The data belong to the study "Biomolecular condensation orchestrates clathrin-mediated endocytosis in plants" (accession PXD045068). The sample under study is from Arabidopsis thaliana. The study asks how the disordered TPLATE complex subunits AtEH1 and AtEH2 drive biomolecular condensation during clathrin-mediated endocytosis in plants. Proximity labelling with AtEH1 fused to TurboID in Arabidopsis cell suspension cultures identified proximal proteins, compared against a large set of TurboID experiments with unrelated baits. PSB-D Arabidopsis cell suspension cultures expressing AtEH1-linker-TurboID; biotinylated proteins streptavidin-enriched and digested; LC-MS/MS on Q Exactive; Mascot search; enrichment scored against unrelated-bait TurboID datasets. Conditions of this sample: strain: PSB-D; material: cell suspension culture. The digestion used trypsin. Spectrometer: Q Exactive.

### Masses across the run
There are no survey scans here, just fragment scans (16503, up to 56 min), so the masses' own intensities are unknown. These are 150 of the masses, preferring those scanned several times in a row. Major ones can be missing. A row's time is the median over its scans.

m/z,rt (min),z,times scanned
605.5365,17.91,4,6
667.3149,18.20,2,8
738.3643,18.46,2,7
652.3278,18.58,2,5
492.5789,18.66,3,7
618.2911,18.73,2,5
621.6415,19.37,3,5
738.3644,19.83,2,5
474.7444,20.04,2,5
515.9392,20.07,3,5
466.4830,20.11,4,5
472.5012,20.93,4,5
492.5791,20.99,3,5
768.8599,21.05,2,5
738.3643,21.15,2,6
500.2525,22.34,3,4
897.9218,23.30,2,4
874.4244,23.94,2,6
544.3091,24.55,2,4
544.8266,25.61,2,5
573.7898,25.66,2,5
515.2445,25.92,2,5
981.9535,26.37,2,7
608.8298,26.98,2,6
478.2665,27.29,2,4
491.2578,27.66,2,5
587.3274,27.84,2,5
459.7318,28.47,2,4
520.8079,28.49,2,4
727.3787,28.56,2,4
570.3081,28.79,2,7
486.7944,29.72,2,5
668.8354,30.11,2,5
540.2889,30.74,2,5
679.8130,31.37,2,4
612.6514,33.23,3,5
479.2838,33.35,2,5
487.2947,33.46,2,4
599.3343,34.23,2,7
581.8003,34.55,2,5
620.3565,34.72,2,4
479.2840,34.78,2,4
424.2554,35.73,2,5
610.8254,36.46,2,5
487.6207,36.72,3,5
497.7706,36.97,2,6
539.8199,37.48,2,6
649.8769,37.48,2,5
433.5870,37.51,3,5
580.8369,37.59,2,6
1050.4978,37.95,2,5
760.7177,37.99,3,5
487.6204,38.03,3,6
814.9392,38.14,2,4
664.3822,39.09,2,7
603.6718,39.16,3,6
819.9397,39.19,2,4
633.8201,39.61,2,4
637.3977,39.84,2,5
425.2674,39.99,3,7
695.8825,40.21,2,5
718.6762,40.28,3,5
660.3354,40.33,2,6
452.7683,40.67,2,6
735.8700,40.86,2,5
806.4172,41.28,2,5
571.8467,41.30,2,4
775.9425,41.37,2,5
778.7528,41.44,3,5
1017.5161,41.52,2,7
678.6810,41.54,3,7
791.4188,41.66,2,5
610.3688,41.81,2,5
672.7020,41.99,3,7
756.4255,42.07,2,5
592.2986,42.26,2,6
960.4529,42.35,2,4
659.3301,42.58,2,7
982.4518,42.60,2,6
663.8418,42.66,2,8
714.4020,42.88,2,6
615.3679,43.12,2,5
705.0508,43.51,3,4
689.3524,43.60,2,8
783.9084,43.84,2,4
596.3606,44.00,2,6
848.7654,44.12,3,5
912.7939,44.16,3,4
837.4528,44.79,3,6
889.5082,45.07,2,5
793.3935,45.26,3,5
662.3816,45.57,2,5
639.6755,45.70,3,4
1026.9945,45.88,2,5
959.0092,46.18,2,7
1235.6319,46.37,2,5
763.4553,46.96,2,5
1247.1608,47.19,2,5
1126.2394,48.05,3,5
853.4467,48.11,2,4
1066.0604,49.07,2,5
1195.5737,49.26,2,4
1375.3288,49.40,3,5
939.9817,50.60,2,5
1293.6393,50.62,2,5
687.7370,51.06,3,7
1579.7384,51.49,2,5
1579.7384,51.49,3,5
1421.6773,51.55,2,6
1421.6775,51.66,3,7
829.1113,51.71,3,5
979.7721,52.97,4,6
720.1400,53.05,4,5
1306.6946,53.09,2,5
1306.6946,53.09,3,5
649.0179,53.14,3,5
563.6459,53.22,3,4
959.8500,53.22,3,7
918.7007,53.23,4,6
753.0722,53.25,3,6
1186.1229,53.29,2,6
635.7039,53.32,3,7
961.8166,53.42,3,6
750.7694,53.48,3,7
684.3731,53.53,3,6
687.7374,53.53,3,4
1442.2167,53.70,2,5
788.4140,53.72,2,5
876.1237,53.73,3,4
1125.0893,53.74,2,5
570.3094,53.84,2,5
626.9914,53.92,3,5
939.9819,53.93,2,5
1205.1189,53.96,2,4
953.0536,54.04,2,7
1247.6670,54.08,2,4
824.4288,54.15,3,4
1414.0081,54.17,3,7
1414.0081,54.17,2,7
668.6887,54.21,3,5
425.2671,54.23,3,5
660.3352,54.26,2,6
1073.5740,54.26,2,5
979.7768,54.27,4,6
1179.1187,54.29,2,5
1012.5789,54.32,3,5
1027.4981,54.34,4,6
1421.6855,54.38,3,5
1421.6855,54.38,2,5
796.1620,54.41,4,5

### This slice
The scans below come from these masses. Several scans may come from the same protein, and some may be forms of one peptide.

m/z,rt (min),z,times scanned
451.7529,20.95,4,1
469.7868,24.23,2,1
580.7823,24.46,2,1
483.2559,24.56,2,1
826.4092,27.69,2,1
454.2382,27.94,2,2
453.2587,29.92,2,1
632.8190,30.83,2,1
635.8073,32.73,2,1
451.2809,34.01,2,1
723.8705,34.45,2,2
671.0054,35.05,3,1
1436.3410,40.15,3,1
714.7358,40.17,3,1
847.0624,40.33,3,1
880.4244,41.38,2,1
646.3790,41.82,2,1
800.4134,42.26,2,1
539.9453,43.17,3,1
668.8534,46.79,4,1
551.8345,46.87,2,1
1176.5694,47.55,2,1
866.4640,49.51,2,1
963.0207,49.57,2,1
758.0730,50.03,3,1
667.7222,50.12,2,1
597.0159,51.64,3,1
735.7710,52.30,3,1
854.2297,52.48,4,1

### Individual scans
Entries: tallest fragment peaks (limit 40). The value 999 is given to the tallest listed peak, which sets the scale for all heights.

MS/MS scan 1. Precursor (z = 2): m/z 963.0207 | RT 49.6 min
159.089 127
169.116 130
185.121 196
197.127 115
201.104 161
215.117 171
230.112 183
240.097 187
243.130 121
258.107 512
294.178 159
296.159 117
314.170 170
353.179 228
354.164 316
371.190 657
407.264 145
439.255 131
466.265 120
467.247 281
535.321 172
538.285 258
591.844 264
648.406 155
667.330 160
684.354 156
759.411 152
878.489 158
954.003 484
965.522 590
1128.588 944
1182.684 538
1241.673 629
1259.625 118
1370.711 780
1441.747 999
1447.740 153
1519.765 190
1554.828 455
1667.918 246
Proposed peptide: QELLAELYSTELQLFK (very strong)
Annotated peaks:
159.089 127 ?
169.116 130 ?
185.121 196 ?
197.127 115 ?
201.104 161 ?
215.117 171 ?
230.112 183 a2
240.097 187 b2-H2O
243.130 121 ?
258.107 512 b2
294.178 159 y2
296.159 117 int. LAE-H2O
314.170 170 int. LAE
353.179 228 b3-H2O
354.164 316 b3-NH3
371.190 657 b3
407.264 145 y3
439.255 131 ?
466.265 120 b4-H2O
467.247 281 b4-NH3
535.321 172 y4
538.285 258 b5-NH3
591.844 264 ?
648.406 155 y5
667.330 160 b6-NH3
684.354 156 b6
759.411 152 ?
878.489 158 y7
954.003 484 parent-H2O++
965.522 590 y8
1128.588 944 y9
1182.684 538 ?
1241.673 629 y10
1259.625 118 ?
1370.711 780 y11
1441.747 999 y12
1447.740 153 ?
1519.765 190 ?
1554.828 455 y13
1667.918 246 y14

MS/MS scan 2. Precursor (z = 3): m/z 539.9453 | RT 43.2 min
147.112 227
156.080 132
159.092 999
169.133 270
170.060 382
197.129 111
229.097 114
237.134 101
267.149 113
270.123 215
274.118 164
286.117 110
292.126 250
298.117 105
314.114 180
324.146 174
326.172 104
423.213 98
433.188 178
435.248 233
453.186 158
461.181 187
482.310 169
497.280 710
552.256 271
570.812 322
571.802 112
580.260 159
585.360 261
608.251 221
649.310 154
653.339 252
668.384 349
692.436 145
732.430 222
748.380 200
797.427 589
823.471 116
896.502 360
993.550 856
Proposed peptide: WSGFFPVEWHVVK (very strong)
Annotated peaks:
147.112 227 y1
156.080 132 ?
159.092 999 imm(W)
169.133 270 int. PV-CO
170.060 382 ?
197.129 111 int. PV
229.097 114 ?
237.134 101 int. HV
267.149 113 ?
270.123 215 ?
274.118 164 b2
286.117 110 ?
292.126 250 int. SGF
298.117 105 ?
314.114 180 ?
324.146 174 int. WH
326.172 104 int. PVE
423.213 98 int. WHV
433.188 178 ?
435.248 233 ?
453.186 158 int. EWH
461.181 187 ?
482.310 169 y4
497.280 710 y8++
552.256 271 int. VEWH
570.812 322 y9++
571.802 112 ?
580.260 159 ?
585.360 261 ?
608.251 221 ?
649.310 154 int. PVEWH
653.339 252 ?
668.384 349 y5
692.436 145 ?
732.430 222 ?
748.380 200 int. PVEWHV
797.427 589 y6
823.471 116 ?
896.502 360 y7
993.550 856 y8

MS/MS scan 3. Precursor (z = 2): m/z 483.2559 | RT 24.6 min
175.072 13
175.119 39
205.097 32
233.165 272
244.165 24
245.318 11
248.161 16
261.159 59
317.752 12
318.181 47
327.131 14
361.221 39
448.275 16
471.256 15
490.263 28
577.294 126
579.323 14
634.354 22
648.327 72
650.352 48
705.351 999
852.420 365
Proposed peptide: AFVAAASSNK (weak)
Annotated peaks:
175.072 13 int. SS
175.119 39 ?
205.097 32 ?
233.165 272 ?
244.165 24 ?
245.318 11 ?
248.161 16 ?
261.159 59 y2
317.752 12 ?
318.181 47 b3
327.131 14 ?
361.221 39 ?
448.275 16 ?
471.256 15 ?
490.263 28 ?
577.294 126 y6
579.323 14 ?
634.354 22 ?
648.327 72 y7
650.352 48 ?
705.351 999 b8
852.420 365 ?

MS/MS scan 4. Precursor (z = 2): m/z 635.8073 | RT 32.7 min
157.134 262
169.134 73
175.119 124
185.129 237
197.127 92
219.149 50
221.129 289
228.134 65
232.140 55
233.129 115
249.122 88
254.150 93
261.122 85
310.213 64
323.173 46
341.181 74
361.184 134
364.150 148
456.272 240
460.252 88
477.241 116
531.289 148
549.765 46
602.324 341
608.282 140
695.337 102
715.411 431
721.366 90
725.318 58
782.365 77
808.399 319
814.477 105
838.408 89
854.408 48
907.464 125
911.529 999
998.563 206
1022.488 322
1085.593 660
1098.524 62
Proposed peptide: TFDVSLMGASSR (very strong)
Annotated peaks:
157.134 262 ?
169.134 73 ?
175.119 124 y1
185.129 237 ?
197.127 92 ?
219.149 50 ?
221.129 289 a2
228.134 65 ?
232.140 55 ?
233.129 115 ?
249.122 88 b2
254.150 93 ?
261.122 85 ?
310.213 64 ?
323.173 46 ?
341.181 74 ?
361.184 134 y7++
364.150 148 b3
456.272 240 ?
460.252 88 ?
477.241 116 y5
531.289 148 ?
549.765 46 ?
602.324 341 ?
608.282 140 y6
695.337 102 ?
715.411 431 ?
721.366 90 y7
725.318 58 ?
782.365 77 ?
808.399 319 y8
814.477 105 ?
838.408 89 ?
854.408 48 ?
907.464 125 y9
911.529 999 ?
998.563 206 ?
1022.488 322 y10
1085.593 660 ?
1098.524 62 ?

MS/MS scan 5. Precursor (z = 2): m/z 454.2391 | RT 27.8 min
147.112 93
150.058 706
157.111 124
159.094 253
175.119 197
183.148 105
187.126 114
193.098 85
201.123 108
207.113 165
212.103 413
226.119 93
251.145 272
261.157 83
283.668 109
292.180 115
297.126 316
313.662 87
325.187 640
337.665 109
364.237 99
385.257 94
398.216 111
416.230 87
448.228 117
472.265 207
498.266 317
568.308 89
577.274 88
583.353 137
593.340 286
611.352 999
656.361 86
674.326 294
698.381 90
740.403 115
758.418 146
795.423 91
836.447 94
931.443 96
Proposed peptide: ASKPNLFM (very strong)
Annotated peaks:
147.112 93 ?
150.058 706 y1
157.111 124 ?
159.094 253 ?
175.119 197 ?
183.148 105 ?
187.126 114 ?
193.098 85 ?
201.123 108 ?
207.113 165 ?
212.103 413 ?
226.119 93 ?
251.145 272 ?
261.157 83 ?
283.668 109 ?
292.180 115 ?
297.126 316 y2
313.662 87 ?
325.187 640 int. PNL
337.665 109 ?
364.237 99 ?
385.257 94 ?
398.216 111 ?
416.230 87 ?
448.228 117 ?
472.265 207 ?
498.266 317 b5
568.308 89 ?
577.274 88 ?
583.353 137 a6
593.340 286 b6-H2O
611.352 999 b6
656.361 86 ?
674.326 294 ?
698.381 90 ?
740.403 115 b7-H2O
758.418 146 b7
795.423 91 ?
836.447 94 ?
931.443 96 ?

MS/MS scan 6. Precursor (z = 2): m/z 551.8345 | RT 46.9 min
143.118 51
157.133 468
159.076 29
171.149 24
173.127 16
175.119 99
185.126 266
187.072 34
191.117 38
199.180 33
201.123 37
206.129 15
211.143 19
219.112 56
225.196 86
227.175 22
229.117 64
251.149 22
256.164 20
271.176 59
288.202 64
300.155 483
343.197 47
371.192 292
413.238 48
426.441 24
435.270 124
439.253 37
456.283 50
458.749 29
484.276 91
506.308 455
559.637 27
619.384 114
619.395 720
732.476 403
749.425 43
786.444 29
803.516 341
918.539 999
Proposed peptide: ALDALIAFLR (very strong)
Annotated peaks:
143.118 51 ?
157.133 468 a2
159.076 29 int. DA-CO
171.149 24 ?
173.127 16 ?
175.119 99 y1
185.126 266 b2
187.072 34 int. DA
191.117 38 int. AF-CO
199.180 33 int. LI-CO
201.123 37 int. LD-CO
206.129 15 ?
211.143 19 ?
219.112 56 int. AF
225.196 86 ?
227.175 22 int. LI
229.117 64 int. LD
251.149 22 ?
256.164 20 ?
271.176 59 y2-NH3
288.202 64 y2
300.155 483 b3
343.197 47 a4
371.192 292 b4
413.238 48 int. LDAL
426.441 24 ?
435.270 124 y3
439.253 37 ?
456.283 50 a5
458.749 29 ?
484.276 91 b5
506.308 455 y4
559.637 27 ?
619.384 114 ?
619.395 720 y5
732.476 403 y6
749.425 43 ?
786.444 29 ?
803.516 341 y7
918.539 999 y8

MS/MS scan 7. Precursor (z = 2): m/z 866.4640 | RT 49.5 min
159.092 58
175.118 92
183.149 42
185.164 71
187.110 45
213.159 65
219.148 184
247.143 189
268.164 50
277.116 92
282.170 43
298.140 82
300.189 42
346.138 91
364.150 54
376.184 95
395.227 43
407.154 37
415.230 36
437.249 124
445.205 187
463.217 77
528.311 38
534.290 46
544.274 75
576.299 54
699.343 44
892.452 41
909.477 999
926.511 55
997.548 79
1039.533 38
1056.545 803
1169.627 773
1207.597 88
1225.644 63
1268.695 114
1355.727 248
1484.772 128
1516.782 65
Proposed peptide: not identified

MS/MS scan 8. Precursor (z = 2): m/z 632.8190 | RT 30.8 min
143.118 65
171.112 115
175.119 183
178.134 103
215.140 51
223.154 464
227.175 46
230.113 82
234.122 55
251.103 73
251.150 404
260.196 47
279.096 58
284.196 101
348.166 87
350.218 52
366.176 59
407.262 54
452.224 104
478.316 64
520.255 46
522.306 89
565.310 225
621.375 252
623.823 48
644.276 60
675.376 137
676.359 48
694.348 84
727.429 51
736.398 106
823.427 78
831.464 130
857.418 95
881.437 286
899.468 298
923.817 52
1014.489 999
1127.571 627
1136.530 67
Proposed peptide: HLDYDVTFVR (very strong)
Annotated peaks:
143.118 65 ?
171.112 115 ?
175.119 183 y1
178.134 103 ?
215.140 51 ?
223.154 464 a2
227.175 46 ?
230.113 82 ?
234.122 55 ?
251.103 73 int. DY-CO
251.150 404 b2
260.196 47 ?
279.096 58 int. DY
284.196 101 ?
348.166 87 b3-H2O
350.218 52 ?
366.176 59 b3
407.262 54 ?
452.224 104 ?
478.316 64 ?
520.255 46 ?
522.306 89 y4
565.310 225 ?
621.375 252 y5
623.823 48 parent-H2O++
644.276 60 b5
675.376 137 ?
676.359 48 ?
694.348 84 ?
727.429 51 ?
736.398 106 y6
823.427 78 ?
831.464 130 ?
857.418 95 ?
881.437 286 ?
899.468 298 y7
923.817 52 ?
1014.489 999 y8
1127.571 627 y9
1136.530 67 ?

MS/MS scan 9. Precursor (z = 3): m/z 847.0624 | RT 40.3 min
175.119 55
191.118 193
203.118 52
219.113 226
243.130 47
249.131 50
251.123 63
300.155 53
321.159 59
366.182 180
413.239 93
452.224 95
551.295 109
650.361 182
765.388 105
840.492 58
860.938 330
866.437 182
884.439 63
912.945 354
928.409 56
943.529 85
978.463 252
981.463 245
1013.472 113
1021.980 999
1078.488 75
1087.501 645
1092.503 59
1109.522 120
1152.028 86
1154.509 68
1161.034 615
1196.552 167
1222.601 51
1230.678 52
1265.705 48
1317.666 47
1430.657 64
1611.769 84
Proposed peptide: FAFMSMGRPEYLQDTDVVYNR (very strong)
Annotated peaks:
175.119 55 y1
191.118 193 a2
203.118 52 ?
219.113 226 b2
243.130 47 ?
249.131 50 ?
251.123 63 ?
300.155 53 ?
321.159 59 ?
366.182 180 b3
413.239 93 ?
452.224 95 y3
551.295 109 y4
650.361 182 y5
765.388 105 y6
840.492 58 ?
860.938 330 ?
866.437 182 y7
884.439 63 y14++
912.945 354 y15++
928.409 56 b8
943.529 85 ?
978.463 252 y16++
981.463 245 y8
1013.472 113 y17-NH3++
1021.980 999 y17++
1078.488 75 y18-H2O++
1087.501 645 y18++
1092.503 59 y9-NH3
1109.522 120 y9
1152.028 86 y19-H2O++
1154.509 68 b10
1161.034 615 y19++
1196.552 167 y20++
1222.601 51 y10
1230.678 52 ?
1265.705 48 ?
1317.666 47 ?
1430.657 64 b12
1611.769 84 y13

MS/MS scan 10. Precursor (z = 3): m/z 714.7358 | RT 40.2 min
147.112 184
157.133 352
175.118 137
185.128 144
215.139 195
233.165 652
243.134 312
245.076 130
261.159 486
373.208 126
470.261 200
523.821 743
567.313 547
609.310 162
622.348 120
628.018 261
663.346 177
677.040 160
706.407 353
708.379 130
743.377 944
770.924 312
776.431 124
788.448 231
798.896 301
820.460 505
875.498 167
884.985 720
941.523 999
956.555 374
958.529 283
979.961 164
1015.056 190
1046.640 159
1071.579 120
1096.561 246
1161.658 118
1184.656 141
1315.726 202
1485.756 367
Proposed peptide: LFLEVEHLDLRPIPPPEK (very strong)
Annotated peaks:
147.112 184 y1
157.133 352 ?
175.118 137 ?
185.128 144 ?
215.139 195 int. LE-CO
233.165 652 a2
243.134 312 int. LE
245.076 130 ?
261.159 486 b2
373.208 126 y3
470.261 200 y4
523.821 743 y9++
567.313 547 y5
609.310 162 ?
622.348 120 ?
628.018 261 y16+++
663.346 177 ?
677.040 160 y17+++
706.407 353 y12++
708.379 130 ?
743.377 944 ?
770.924 312 y13++
776.431 124 ?
788.448 231 b13++
798.896 301 ?
820.460 505 y14++
875.498 167 ?
884.985 720 y15++
941.523 999 y16++
956.555 374 ?
958.529 283 ?
979.961 164 ?
1015.056 190 y17++
1046.640 159 y9
1071.579 120 ?
1096.561 246 b9
1161.658 118 y10
1184.656 141 ?
1315.726 202 ?
1485.756 367 ?
Probably mixed in: ALDETQPEDSVHLVTWFR/3 at m/z 715.02, with 175.118 y1; 185.128 b2; 609.310 y4; 708.379 y5; 958.529 y7; 1485.756 y12

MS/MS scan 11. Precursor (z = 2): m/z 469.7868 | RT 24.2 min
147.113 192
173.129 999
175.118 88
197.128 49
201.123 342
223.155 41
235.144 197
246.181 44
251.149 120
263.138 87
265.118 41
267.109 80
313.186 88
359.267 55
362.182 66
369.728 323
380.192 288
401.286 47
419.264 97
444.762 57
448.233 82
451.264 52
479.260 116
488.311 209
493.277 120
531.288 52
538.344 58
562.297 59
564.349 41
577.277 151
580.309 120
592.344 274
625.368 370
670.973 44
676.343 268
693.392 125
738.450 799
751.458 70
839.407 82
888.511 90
Proposed peptide: TVLHELVK (very strong)
Annotated peaks:
147.113 192 y1
173.129 999 a2
175.118 88 ?
197.128 49 ?
201.123 342 b2
223.155 41 int. LH-CO
235.144 197 ?
246.181 44 y2
251.149 120 int. LH
263.138 87 ?
265.118 41 ?
267.109 80 int. HE
313.186 88 y5++
359.267 55 y3
362.182 66 int. LHE-H2O
369.728 323 y6++
380.192 288 int. LHE
401.286 47 ?
419.264 97 y7++
444.762 57 ?
448.233 82 ?
451.264 52 b4
479.260 116 int. VLHE
488.311 209 y4
493.277 120 int. LHEL
531.288 52 ?
538.344 58 ?
562.297 59 b5-H2O
564.349 41 ?
577.277 151 ?
580.309 120 b5
592.344 274 ?
625.368 370 y5
670.973 44 ?
676.343 268 ?
693.392 125 b6
738.450 799 y6
751.458 70 ?
839.407 82 ?
888.511 90 ?
Probably mixed in: VYVEAMAR/2 at m/z 469.74, with 175.118 y1; 263.138 b2; 448.233 y4; 577.277 y5; 676.343 y6; 839.407 y7

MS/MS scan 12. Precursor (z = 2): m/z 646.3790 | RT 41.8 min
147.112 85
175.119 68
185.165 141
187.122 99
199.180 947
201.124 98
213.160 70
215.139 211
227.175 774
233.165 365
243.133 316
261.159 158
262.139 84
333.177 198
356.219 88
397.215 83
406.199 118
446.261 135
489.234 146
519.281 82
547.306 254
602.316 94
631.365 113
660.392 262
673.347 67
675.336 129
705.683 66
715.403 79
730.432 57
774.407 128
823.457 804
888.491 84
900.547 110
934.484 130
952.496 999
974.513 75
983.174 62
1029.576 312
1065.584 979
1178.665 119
Proposed peptide: LLIEYLTIADK (very strong)
Annotated peaks:
147.112 85 y1
175.119 68 ?
185.165 141 ?
187.122 99 ?
199.180 947 a2
201.124 98 ?
213.160 70 ?
215.139 211 int. LT
227.175 774 b2
233.165 365 ?
243.133 316 int. IE
261.159 158 ?
262.139 84 y2
333.177 198 y3
356.219 88 int. LIE
397.215 83 ?
406.199 118 int. IEY
446.261 135 y4
489.234 146 ?
519.281 82 int. LIEY
547.306 254 y5
602.316 94 ?
631.365 113 ?
660.392 262 y6
673.347 67 ?
675.336 129 ?
705.683 66 ?
715.403 79 ?
730.432 57 ?
774.407 128 ?
823.457 804 y7
888.491 84 ?
900.547 110 ?
934.484 130 y8-H2O
952.496 999 y8
974.513 75 ?
983.174 62 ?
1029.576 312 ?
1065.584 979 y9
1178.665 119 y10

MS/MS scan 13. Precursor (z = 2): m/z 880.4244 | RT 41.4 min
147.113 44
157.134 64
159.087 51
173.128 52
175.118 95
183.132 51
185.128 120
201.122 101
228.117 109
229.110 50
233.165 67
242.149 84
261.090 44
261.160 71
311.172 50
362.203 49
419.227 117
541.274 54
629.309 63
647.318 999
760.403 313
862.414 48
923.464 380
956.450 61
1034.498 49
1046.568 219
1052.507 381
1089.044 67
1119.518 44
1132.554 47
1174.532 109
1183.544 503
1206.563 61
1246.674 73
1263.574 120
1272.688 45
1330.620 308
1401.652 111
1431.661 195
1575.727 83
Proposed peptide: LAGSTFMEYLPMGGSAK (very strong)
Annotated peaks:
147.113 44 y1
157.134 64 a2
159.087 51 ?
173.128 52 ?
175.118 95 ?
183.132 51 ?
185.128 120 b2
201.122 101 y2-NH3
228.117 109 ?
229.110 50 ?
233.165 67 ?
242.149 84 b3
261.090 44 int. ME
261.160 71 ?
311.172 50 b4-H2O
362.203 49 y4
419.227 117 y5
541.274 54 ?
629.309 63 y7-H2O
647.318 999 y7
760.403 313 y8
862.414 48 ?
923.464 380 y9
956.450 61 ?
1034.498 49 y10-H2O
1046.568 219 ?
1052.507 381 y10
1089.044 67 ?
1119.518 44 ?
1132.554 47 ?
1174.532 109 ?
1183.544 503 y11
1206.563 61 ?
1246.674 73 ?
1263.574 120 ?
1272.688 45 ?
1330.620 308 y12
1401.652 111 ?
1431.661 195 y13
1575.727 83 y15

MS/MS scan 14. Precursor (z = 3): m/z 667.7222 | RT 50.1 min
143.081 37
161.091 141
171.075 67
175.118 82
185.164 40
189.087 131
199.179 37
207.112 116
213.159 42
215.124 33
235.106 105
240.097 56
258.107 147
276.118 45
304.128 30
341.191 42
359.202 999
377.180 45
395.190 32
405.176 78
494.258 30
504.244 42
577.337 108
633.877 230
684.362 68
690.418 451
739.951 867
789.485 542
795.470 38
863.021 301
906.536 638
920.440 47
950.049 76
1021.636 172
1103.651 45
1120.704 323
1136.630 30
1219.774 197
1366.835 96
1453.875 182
Proposed peptide: TSSFVVLISLLRPLDPSR as its M+1 isotope (very strong)
Annotated peaks:
143.081 37 ?
161.091 141 a2
171.075 67 b2-H2O
175.118 82 y1
185.164 40 int. VL-CO
189.087 131 b2
199.179 37 ?
207.112 116 int. SF-CO
213.159 42 int. VL
215.124 33 ?
235.106 105 int. SF
240.097 56 ?
258.107 147 b3-H2O
276.118 45 b3
304.128 30 ?
341.191 42 y3-H2O
359.202 999 y3
377.180 45 ?
395.190 32 ?
405.176 78 b4-H2O
494.258 30 ?
504.244 42 b5-H2O
577.337 108 y10++
633.877 230 y11++
684.362 68 y6
690.418 451 y12++
739.951 867 y13++
789.485 542 y14++
795.470 38 ?
863.021 301 y15++
906.536 638 y16++
920.440 47 ?
950.049 76 y17++
1021.636 172 ?
1103.651 45 ?
1120.704 323 ?
1136.630 30 y10-NH3
1219.774 197 ?
1366.835 96 ?
1453.875 182 ?

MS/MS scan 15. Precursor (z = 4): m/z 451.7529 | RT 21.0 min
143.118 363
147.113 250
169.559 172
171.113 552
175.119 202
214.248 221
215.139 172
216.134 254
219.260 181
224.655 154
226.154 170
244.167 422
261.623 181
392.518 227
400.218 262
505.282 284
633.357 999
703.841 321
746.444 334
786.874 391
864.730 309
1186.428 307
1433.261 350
Proposed peptide: no confident match

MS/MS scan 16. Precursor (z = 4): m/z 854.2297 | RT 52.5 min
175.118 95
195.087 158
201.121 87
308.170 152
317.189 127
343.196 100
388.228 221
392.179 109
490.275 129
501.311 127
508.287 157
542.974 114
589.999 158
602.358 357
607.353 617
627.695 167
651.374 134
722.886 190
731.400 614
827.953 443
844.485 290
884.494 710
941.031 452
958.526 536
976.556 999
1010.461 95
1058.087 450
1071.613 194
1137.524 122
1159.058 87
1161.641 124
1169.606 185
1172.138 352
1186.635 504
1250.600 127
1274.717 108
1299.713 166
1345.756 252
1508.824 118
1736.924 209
Proposed peptide: GHLSLVPIDMRPQPIILAYIDLNLETLAAAR (very strong)
Annotated peaks:
175.118 95 y1
195.087 158 b2
201.121 87 int. LS
308.170 152 b3
317.189 127 y3
343.196 100 ?
388.228 221 y4
392.179 109 int. YID
490.275 129 b5-H2O
501.311 127 y5
508.287 157 b5
542.974 114 ?
589.999 158 b16+++
602.358 357 y6
607.353 617 b6
627.695 167 b17+++
651.374 134 b18+++
722.886 190 b13++
731.400 614 y7
827.953 443 b15++
844.485 290 y8
884.494 710 b16++
941.031 452 b17++
958.526 536 y9
976.556 999 b18++
1010.461 95 ?
1058.087 450 b19++
1071.613 194 y10
1137.524 122 ?
1159.058 87 ?
1161.641 124 ?
1169.606 185 y11-NH3
1172.138 352 b21++
1186.635 504 y11
1250.600 127 ?
1274.717 108 ?
1299.713 166 y12
1345.756 252 ?
1508.824 118 ?
1736.924 209 ?

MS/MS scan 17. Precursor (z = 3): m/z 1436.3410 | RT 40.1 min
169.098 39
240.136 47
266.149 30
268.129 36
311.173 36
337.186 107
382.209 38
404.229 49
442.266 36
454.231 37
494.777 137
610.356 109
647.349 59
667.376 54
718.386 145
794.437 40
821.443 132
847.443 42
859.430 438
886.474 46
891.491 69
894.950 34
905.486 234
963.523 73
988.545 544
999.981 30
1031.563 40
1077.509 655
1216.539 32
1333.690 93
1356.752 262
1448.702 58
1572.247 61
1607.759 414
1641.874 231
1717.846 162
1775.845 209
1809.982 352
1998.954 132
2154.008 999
Proposed peptide: unidentified

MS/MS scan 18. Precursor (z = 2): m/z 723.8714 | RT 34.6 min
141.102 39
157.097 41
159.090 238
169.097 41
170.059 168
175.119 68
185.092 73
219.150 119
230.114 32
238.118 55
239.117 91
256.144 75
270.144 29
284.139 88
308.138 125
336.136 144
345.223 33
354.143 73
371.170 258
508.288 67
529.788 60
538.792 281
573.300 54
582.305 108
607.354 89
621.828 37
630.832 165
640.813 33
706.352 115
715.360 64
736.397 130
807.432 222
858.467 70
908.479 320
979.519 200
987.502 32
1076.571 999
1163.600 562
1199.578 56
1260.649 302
Proposed peptide: WPSPATAEVYAVR (very strong)
Annotated peaks:
141.102 39 int. PA-CO
157.097 41 int. PS-CO
159.090 238 imm(W)
169.097 41 int. PA
170.059 168 ?
175.119 68 y1
185.092 73 int. PS
219.150 119 ?
230.114 32 ?
238.118 55 ?
239.117 91 ?
256.144 75 a2
270.144 29 int. PAT
284.139 88 b2
308.138 125 ?
336.136 144 ?
345.223 33 y3
354.143 73 ?
371.170 258 b3
508.288 67 y4
529.788 60 y10-H2O++
538.792 281 y10++
573.300 54 y11-H2O++
582.305 108 y11++
607.354 89 y5
621.828 37 y12-H2O++
630.832 165 y12++
640.813 33 ?
706.352 115 ?
715.360 64 parent-NH3++
736.397 130 y6
807.432 222 y7
858.467 70 ?
908.479 320 y8
979.519 200 y9
987.502 32 ?
1076.571 999 y10
1163.600 562 y11
1199.578 56 ?
1260.649 302 y12

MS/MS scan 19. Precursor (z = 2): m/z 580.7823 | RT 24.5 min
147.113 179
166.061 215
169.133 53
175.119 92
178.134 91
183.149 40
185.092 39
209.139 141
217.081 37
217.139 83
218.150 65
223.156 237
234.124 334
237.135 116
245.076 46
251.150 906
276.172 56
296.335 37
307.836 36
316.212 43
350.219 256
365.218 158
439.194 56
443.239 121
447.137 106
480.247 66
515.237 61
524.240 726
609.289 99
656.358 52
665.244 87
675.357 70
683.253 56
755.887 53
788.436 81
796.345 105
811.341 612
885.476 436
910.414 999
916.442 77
Proposed peptide: LHVSDEDFAK (very strong)
Annotated peaks:
147.113 179 y1
166.061 215 ?
169.133 53 ?
175.119 92 ?
178.134 91 ?
183.149 40 ?
185.092 39 ?
209.139 141 int. HV-CO
217.081 37 int. DE-CO
217.139 83 ?
218.150 65 y2
223.156 237 a2
234.124 334 ?
237.135 116 int. HV
245.076 46 int. DE
251.150 906 b2
276.172 56 ?
296.335 37 ?
307.836 36 ?
316.212 43 ?
350.219 256 b3
365.218 158 y3
439.194 56 int. HVSD
443.239 121 ?
447.137 106 int. SDED
480.247 66 y4
515.237 61 y9-H2O++
524.240 726 y9++
609.289 99 y5
656.358 52 ?
665.244 87 ?
675.357 70 ?
683.253 56 ?
755.887 53 ?
788.436 81 ?
796.345 105 b7
811.341 612 y7
885.476 436 ?
910.414 999 y8
916.442 77 ?

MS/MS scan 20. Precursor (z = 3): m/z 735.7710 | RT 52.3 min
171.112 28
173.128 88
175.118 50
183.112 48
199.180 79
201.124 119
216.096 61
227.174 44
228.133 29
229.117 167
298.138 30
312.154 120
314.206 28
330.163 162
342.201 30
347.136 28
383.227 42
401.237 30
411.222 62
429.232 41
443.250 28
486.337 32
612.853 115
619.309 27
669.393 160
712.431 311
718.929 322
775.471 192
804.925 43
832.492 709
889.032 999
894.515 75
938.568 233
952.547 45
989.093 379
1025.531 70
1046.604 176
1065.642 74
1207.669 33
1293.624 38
Proposed peptide: LDTVLNIVLGALRDPELVVR (very strong)
Annotated peaks:
171.112 28 int. LG
173.128 88 ?
175.118 50 y1
183.112 48 ?
199.180 79 ?
201.124 119 a2
216.096 61 ?
227.174 44 ?
228.133 29 int. LN
229.117 167 b2
298.138 30 ?
312.154 120 b3-H2O
314.206 28 int. TVL
330.163 162 b3
342.201 30 int. ELV
347.136 28 ?
383.227 42 ?
401.237 30 a4
411.222 62 b4-H2O
429.232 41 b4
443.250 28 ?
486.337 32 y4
612.853 115 y11++
619.309 27 ?
669.393 160 y12++
712.431 311 y6
718.929 322 y13++
775.471 192 y14++
804.925 43 ?
832.492 709 y15++
889.032 999 y16++
894.515 75 ?
938.568 233 y17++
952.547 45 ?
989.093 379 y18++
1025.531 70 ?
1046.604 176 y19++
1065.642 74 ?
1207.669 33 y11-NH3
1293.624 38 ?

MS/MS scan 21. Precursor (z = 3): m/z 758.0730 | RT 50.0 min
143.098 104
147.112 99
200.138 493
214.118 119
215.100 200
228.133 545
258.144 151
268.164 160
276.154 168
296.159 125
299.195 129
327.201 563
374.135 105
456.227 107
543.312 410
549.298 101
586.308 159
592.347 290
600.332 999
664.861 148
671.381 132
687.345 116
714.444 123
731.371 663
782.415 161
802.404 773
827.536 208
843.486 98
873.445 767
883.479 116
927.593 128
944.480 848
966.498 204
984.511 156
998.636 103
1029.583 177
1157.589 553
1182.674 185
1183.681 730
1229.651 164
Proposed peptide: NLVMQTLTTIGGVAAAMGPAVEK (very strong)
Annotated peaks:
143.098 104 ?
147.112 99 y1
200.138 493 a2
214.118 119 int. GGV
215.100 200 ?
228.133 545 b2
258.144 151 y2-H2O
268.164 160 int. PAV
276.154 168 y2
296.159 125 ?
299.195 129 ?
327.201 563 b3
374.135 105 ?
456.227 107 ?
543.312 410 y5
549.298 101 ?
586.308 159 ?
592.347 290 ?
600.332 999 y6
664.861 148 ?
671.381 132 ?
687.345 116 b6
714.444 123 ?
731.371 663 y7
782.415 161 b7-H2O
802.404 773 y8
827.536 208 ?
843.486 98 ?
873.445 767 y9
883.479 116 ?
927.593 128 ?
944.480 848 y10
966.498 204 ?
984.511 156 b9-H2O
998.636 103 ?
1029.583 177 ?
1157.589 553 y13
1182.674 185 ?
1183.681 730 ?
1229.651 164 b12

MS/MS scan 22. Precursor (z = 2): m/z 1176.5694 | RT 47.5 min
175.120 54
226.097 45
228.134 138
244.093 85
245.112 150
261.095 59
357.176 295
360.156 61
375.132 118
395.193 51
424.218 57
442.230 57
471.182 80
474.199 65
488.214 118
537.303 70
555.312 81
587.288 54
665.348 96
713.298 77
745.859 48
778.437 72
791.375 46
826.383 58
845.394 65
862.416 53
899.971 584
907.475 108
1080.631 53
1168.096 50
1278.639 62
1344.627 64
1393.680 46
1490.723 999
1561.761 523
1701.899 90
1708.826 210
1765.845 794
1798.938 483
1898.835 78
Proposed peptide: LNEMVGFAPDEEIELFEEIK (very strong)
Annotated peaks:
175.120 54 ?
226.097 45 ?
228.134 138 b2
244.093 85 int. NE
245.112 150 ?
261.095 59 ?
357.176 295 b3
360.156 61 int. EMV
375.132 118 int. NEM
395.193 51 ?
424.218 57 ?
442.230 57 ?
471.182 80 b4-NH3
474.199 65 int. NEMV
488.214 118 b4
537.303 70 ?
555.312 81 ?
587.288 54 b5
665.348 96 y5
713.298 77 int. PDEEIE
745.859 48 y12++
778.437 72 y6
791.375 46 b7
826.383 58 ?
845.394 65 b8-NH3
862.416 53 b8
899.971 584 ?
907.475 108 y7
1080.631 53 ?
1168.096 50 ?
1278.639 62 y10
1344.627 64 ?
1393.680 46 y11
1490.723 999 y12
1561.761 523 y13
1701.899 90 ?
1708.826 210 y14
1765.845 794 y15
1798.938 483 ?
1898.835 78 ?

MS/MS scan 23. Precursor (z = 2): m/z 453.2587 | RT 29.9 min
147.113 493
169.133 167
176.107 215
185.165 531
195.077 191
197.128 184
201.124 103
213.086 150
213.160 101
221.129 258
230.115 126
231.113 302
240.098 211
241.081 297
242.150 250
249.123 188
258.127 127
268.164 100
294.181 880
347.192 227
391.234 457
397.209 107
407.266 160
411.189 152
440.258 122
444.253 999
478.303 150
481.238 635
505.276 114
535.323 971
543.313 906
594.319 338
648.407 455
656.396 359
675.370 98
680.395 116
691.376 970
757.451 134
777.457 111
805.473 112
Proposed peptide: QELGAIFK (very strong)
Annotated peaks:
147.113 493 y1
169.133 167 ?
176.107 215 ?
185.165 531 ?
195.077 191 ?
197.128 184 ?
201.124 103 ?
213.086 150 ?
213.160 101 ?
221.129 258 ?
230.115 126 a2
231.113 302 ?
240.098 211 b2-H2O
241.081 297 b2-NH3
242.150 250 int. LGA
249.123 188 ?
258.127 127 ?
268.164 100 y5++
294.181 880 y2
347.192 227 ?
391.234 457 ?
397.209 107 ?
407.266 160 y3
411.189 152 b4-NH3
440.258 122 ?
444.253 999 parent-H2O++
478.303 150 y4
481.238 635 b5-H2O
505.276 114 ?
535.323 971 y5
543.313 906 ?
594.319 338 b6-H2O
648.407 455 y6
656.396 359 ?
675.370 98 ?
680.395 116 ?
691.376 970 ?
757.451 134 ?
777.457 111 y7
805.473 112 ?

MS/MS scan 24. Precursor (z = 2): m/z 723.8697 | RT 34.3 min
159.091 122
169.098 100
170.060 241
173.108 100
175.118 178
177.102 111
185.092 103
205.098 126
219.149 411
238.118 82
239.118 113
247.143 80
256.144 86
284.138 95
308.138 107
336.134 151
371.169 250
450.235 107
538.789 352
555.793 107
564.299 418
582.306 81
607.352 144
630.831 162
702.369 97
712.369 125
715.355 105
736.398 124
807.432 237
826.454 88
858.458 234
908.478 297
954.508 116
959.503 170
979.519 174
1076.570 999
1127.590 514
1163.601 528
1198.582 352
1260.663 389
Same precursor as scan 18 and at about the same time. Recurring here: scan 18's y8, y9, y10, y10++, y11, y11++, y12 and y12++.
Proposed peptide: WPSPATAEVYAVR (very strong)
Annotated peaks:
159.091 122 imm(W)
169.098 100 int. PA
170.060 241 ?
173.108 100 ?
175.118 178 y1
177.102 111 ?
185.092 103 int. PS
205.098 126 ?
219.149 411 ?
238.118 82 ?
239.118 113 ?
247.143 80 ?
256.144 86 a2
284.138 95 b2
308.138 107 ?
336.134 151 ?
371.169 250 b3
450.235 107 ?
538.789 352 y10++
555.793 107 ?
564.299 418 ?
582.306 81 y11++
607.352 144 y5
630.831 162 y12++
702.369 97 ?
712.369 125 ?
715.355 105 parent-NH3++
736.398 124 y6
807.432 237 y7
826.454 88 ?
858.458 234 ?
908.478 297 y8
954.508 116 ?
959.503 170 ?
979.519 174 y9
1076.570 999 y10
1127.590 514 ?
1163.601 528 y11
1198.582 352 ?
1260.663 389 y12

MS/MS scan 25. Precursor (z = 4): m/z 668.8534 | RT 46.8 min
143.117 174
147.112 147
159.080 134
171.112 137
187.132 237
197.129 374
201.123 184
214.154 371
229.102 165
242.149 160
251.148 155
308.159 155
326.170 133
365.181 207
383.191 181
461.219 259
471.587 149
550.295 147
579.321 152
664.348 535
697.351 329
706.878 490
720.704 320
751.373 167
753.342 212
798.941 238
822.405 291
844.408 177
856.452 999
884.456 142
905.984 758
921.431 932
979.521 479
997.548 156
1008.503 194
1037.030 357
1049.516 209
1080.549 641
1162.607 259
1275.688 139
Proposed peptide: QLTGLSDFVDAIHLLKPASTAMTDK (very strong)
Annotated peaks:
143.117 174 int. GL-CO
147.112 147 y1
159.080 134 ?
171.112 137 int. GL
187.132 237 ?
197.129 374 ?
201.123 184 int. LS
214.154 371 a2
229.102 165 ?
242.149 160 b2
251.148 155 int. IH
308.159 155 ?
326.170 133 b3-NH3
365.181 207 ?
383.191 181 b4-NH3
461.219 259 y9++
471.587 149 y13+++
550.295 147 ?
579.321 152 ?
664.348 535 parent-H2O++++
697.351 329 b7-H2O
706.878 490 y13++
720.704 320 y20+++
751.373 167 ?
753.342 212 y7
798.941 238 y15++
822.405 291 ?
844.408 177 b8-H2O
856.452 999 y16++
884.456 142 ?
905.984 758 y17++
921.431 932 y9
979.521 479 y18++
997.548 156 ?
1008.503 194 ?
1037.030 357 y19++
1049.516 209 y10
1080.549 641 y20++
1162.607 259 y11
1275.688 139 y12

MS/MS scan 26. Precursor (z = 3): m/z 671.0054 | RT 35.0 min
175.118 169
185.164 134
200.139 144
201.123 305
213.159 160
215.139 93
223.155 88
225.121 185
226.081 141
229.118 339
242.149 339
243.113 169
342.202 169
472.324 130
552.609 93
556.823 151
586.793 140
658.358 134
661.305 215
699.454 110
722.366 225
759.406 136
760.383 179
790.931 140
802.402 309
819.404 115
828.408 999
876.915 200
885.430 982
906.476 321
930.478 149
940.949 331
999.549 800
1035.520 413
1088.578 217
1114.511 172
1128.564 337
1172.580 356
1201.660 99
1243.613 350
Proposed peptide: IQNPDSIAHEFTGLQANR (very strong)
Annotated peaks:
175.118 169 y1
185.164 134 ?
200.139 144 ?
201.123 305 int. SI
213.159 160 ?
215.139 93 ?
223.155 88 ?
225.121 185 b2-NH3
226.081 141 ?
229.118 339 ?
242.149 339 b2
243.113 169 ?
342.202 169 ?
472.324 130 ?
552.609 93 y15+++
556.823 151 ?
586.793 140 y10++
658.358 134 y6
661.305 215 ?
699.454 110 ?
722.366 225 y13++
759.406 136 y7
760.383 179 ?
790.931 140 ?
802.402 309 ?
819.404 115 y15-H2O++
828.408 999 y15++
876.915 200 y16-NH3++
885.430 982 y16++
906.476 321 y8
930.478 149 ?
940.949 331 y17-NH3++
999.549 800 ?
1035.520 413 y9
1088.578 217 ?
1114.511 172 ?
1128.564 337 ?
1172.580 356 y10
1201.660 99 ?
1243.613 350 y11

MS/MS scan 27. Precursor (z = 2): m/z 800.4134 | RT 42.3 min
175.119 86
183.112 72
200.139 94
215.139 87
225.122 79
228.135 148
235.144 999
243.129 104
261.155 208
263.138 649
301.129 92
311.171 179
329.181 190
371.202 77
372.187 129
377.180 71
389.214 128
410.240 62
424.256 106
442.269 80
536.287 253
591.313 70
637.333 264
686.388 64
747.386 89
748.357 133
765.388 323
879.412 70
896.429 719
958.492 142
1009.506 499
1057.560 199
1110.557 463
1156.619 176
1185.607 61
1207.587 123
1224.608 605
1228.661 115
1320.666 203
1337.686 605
Proposed peptide: YVLNTLMQTFQNK (very strong)
Annotated peaks:
175.119 86 ?
183.112 72 ?
200.139 94 int. LN-CO
215.139 87 int. TL
225.122 79 ?
228.135 148 int. LN
235.144 999 a2
243.129 104 ?
261.155 208 y2
263.138 649 b2
301.129 92 ?
311.171 179 int. LNT-H2O
329.181 190 int. LNT
371.202 77 y3-H2O
372.187 129 y3-NH3
377.180 71 int. QTF
389.214 128 y3
410.240 62 ?
424.256 106 ?
442.269 80 int. LNTL
536.287 253 y4
591.313 70 b5
637.333 264 y5
686.388 64 b6-H2O
747.386 89 ?
748.357 133 y6-NH3
765.388 323 y6
879.412 70 ?
896.429 719 y7
958.492 142 ?
1009.506 499 y8
1057.560 199 ?
1110.557 463 y9
1156.619 176 ?
1185.607 61 ?
1207.587 123 y10-NH3
1224.608 605 y10
1228.661 115 ?
1320.666 203 y11-NH3
1337.686 605 y11

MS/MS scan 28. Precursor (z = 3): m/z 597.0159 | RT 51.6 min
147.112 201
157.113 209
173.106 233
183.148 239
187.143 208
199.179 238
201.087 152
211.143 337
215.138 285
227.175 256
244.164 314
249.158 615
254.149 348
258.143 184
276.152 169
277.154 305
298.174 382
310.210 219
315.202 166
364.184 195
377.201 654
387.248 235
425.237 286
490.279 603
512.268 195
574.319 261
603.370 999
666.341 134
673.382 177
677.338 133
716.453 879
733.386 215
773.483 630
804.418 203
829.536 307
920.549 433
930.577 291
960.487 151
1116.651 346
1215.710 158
Proposed peptide: YLSPLVDATLLLLTEK (very strong)
Annotated peaks:
147.112 201 y1
157.113 209 ?
173.106 233 ?
183.148 239 int. PL-CO
187.143 208 int. TL-CO
199.179 238 int. LL-CO
201.087 152 ?
211.143 337 int. PL
215.138 285 int. TL
227.175 256 int. LL
244.164 314 ?
249.158 615 a2
254.149 348 ?
258.143 184 y2-H2O
276.152 169 y2
277.154 305 b2
298.174 382 int. LSP
310.210 219 int. PLV
315.202 166 ?
364.184 195 b3
377.201 654 y3
387.248 235 ?
425.237 286 int. PLVD
490.279 603 y4
512.268 195 ?
574.319 261 b5
603.370 999 y5
666.341 134 ?
673.382 177 b6
677.338 133 ?
716.453 879 y6
733.386 215 ?
773.483 630 ?
804.418 203 ?
829.536 307 y7
920.549 433 ?
930.577 291 y8
960.487 151 b9
1116.651 346 y10
1215.710 158 y11

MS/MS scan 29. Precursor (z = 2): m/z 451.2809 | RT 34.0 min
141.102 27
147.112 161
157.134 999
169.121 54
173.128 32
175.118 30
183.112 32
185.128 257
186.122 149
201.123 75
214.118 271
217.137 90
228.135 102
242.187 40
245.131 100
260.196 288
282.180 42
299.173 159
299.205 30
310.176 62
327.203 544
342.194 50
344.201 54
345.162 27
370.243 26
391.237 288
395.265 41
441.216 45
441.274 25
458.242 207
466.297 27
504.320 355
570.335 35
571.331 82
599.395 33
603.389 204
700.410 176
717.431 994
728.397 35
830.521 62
Proposed peptide: ALNVLMLK (very strong)
Annotated peaks:
141.102 27 ?
147.112 161 y1
157.134 999 a2
169.121 54 ?
173.128 32 ?
175.118 30 ?
183.112 32 ?
185.128 257 b2
186.122 149 int. NV-CO
201.123 75 ?
214.118 271 int. NV
217.137 90 int. LM-CO
228.135 102 int. LN
242.187 40 y2-H2O
245.131 100 int. LM
260.196 288 y2
282.180 42 ?
299.173 159 b3
299.205 30 ?
310.176 62 ?
327.203 544 int. LNV
342.194 50 ?
344.201 54 int. VLM
345.162 27 ?
370.243 26 ?
391.237 288 y3
395.265 41 ?
441.216 45 ?
441.274 25 ?
458.242 207 int. NVLM
466.297 27 ?
504.320 355 y4
570.335 35 ?
571.331 82 ?
599.395 33 ?
603.389 204 y5
700.410 176 y6-NH3
717.431 994 y6
728.397 35 ?
830.521 62 y7

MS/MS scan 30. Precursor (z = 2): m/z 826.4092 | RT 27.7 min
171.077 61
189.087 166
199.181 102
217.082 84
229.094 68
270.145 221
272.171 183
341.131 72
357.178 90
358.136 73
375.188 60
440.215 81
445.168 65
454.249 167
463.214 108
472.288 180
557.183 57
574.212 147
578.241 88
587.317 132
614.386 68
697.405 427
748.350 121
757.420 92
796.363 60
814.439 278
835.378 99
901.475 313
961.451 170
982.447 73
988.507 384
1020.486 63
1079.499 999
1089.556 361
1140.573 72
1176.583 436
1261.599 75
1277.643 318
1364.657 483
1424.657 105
Proposed peptide: TSVSTSTSSGGLDSLPR (very strong)
Annotated peaks:
171.077 61 b2-H2O
189.087 166 b2
199.181 102 ?
217.082 84 ?
229.094 68 ?
270.145 221 b3-H2O
272.171 183 y2
341.131 72 ?
357.178 90 b4-H2O
358.136 73 ?
375.188 60 b4
440.215 81 ?
445.168 65 ?
454.249 167 ?
463.214 108 ?
472.288 180 y4
557.183 57 ?
574.212 147 ?
578.241 88 ?
587.317 132 y5
614.386 68 ?
697.405 427 ?
748.350 121 ?
757.420 92 y7
796.363 60 ?
814.439 278 y8
835.378 99 ?
901.475 313 y9
961.451 170 ?
982.447 73 ?
988.507 384 y10
1020.486 63 ?
1079.499 999 ?
1089.556 361 y11
1140.573 72 ?
1176.583 436 y12
1261.599 75 ?
1277.643 318 y13
1364.657 483 y14
1424.657 105 ?

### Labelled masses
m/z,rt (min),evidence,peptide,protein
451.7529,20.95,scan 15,unlabelled,-
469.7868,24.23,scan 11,TVLHELVK,MOR1
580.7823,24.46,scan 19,LHVSDEDFAK,UBP12
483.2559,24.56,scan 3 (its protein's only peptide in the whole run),AFVAAASSNK (uncertain),"Uncharacterized protein (A0A654FCZ9), if the peptide is right (rests on one peptide)"
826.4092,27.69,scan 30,TSVSTSTSSGGLDSLPR,MOR1
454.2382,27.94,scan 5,ASKPNLFM,RPL18AC
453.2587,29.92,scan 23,QELGAIFK,MOR1
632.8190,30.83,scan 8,HLDYDVTFVR,At5g38830
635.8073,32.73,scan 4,TFDVSLMGASSR,MOR1
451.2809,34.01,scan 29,ALNVLMLK,MOR1
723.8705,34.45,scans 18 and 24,WPSPATAEVYAVR,MOR1
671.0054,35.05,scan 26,IQNPDSIAHEFTGLQANR,PTP1
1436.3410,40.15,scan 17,unlabelled,-
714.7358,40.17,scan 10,LFLEVEHLDLRPIPPPEK,UBP12
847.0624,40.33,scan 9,FAFMSMGRPEYLQDTDVVYNR,UBP12
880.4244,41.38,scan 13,LAGSTFMEYLPMGGSAK,ASP1
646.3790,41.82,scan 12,LLIEYLTIADK,APUM24
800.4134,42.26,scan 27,YVLNTLMQTFQNK,MOR1
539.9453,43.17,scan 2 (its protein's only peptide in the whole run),WSGFFPVEWHVVK,hypothetical protein (A0A7G2DRK2) (rests on one peptide)
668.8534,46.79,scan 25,QLTGLSDFVDAIHLLKPASTAMTDK,MOR1
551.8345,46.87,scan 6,ALDALIAFLR,MOR1
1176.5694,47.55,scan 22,LNEMVGFAPDEEIELFEEIK,UBP12
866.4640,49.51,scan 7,unlabelled,-
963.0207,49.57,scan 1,QELLAELYSTELQLFK,APUM24
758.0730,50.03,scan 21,NLVMQTLTTIGGVAAAMGPAVEK,MOR1
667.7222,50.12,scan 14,TSSFVVLISLLRPLDPSR as its M+1 isotope,MOR1
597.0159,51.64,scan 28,YLSPLVDATLLLLTEK,IMB4
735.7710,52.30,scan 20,LDTVLNIVLGALRDPELVVR,IMB4
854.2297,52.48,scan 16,GHLSLVPIDMRPQPIILAYIDLNLETLAAAR,MOR1

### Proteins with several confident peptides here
- Scans 1 and 12: 2 peptides of Pumilio homolog 24 (APUM24, Q9LRZ3). These scans cover residues 221-236 and 285-295 of its 641 residues.
- Scans 4, 6, 11, 14, 16, 18, 21, 23, 24, 25, 27, 29 and 30: 12 peptides of Protein MOR1 (MOR1, Q94FN2). These scans cover residues 73-82, 831-847, 910-932, 1000-1024, 1524-1535, 1539-1551, 1590-1597, 1605-1635, 1698-1705, 1713-1743 and 1777-1784 of its 1978 residues.
- Scans 9, 10, 19 and 22: 4 peptides of Ubiquitin C-terminal hydrolase 12 (UBP12, Q9FPT1). These scans cover residues 670-687, 727-746, 1040-1049 and 1052-1072 of its 1116 residues.
- Scans 20 and 28: 2 peptides of ARM repeat superfamily protein (IMB4, Q8W498). These scans cover residues 376-395 and 760-775 of its 1048 residues.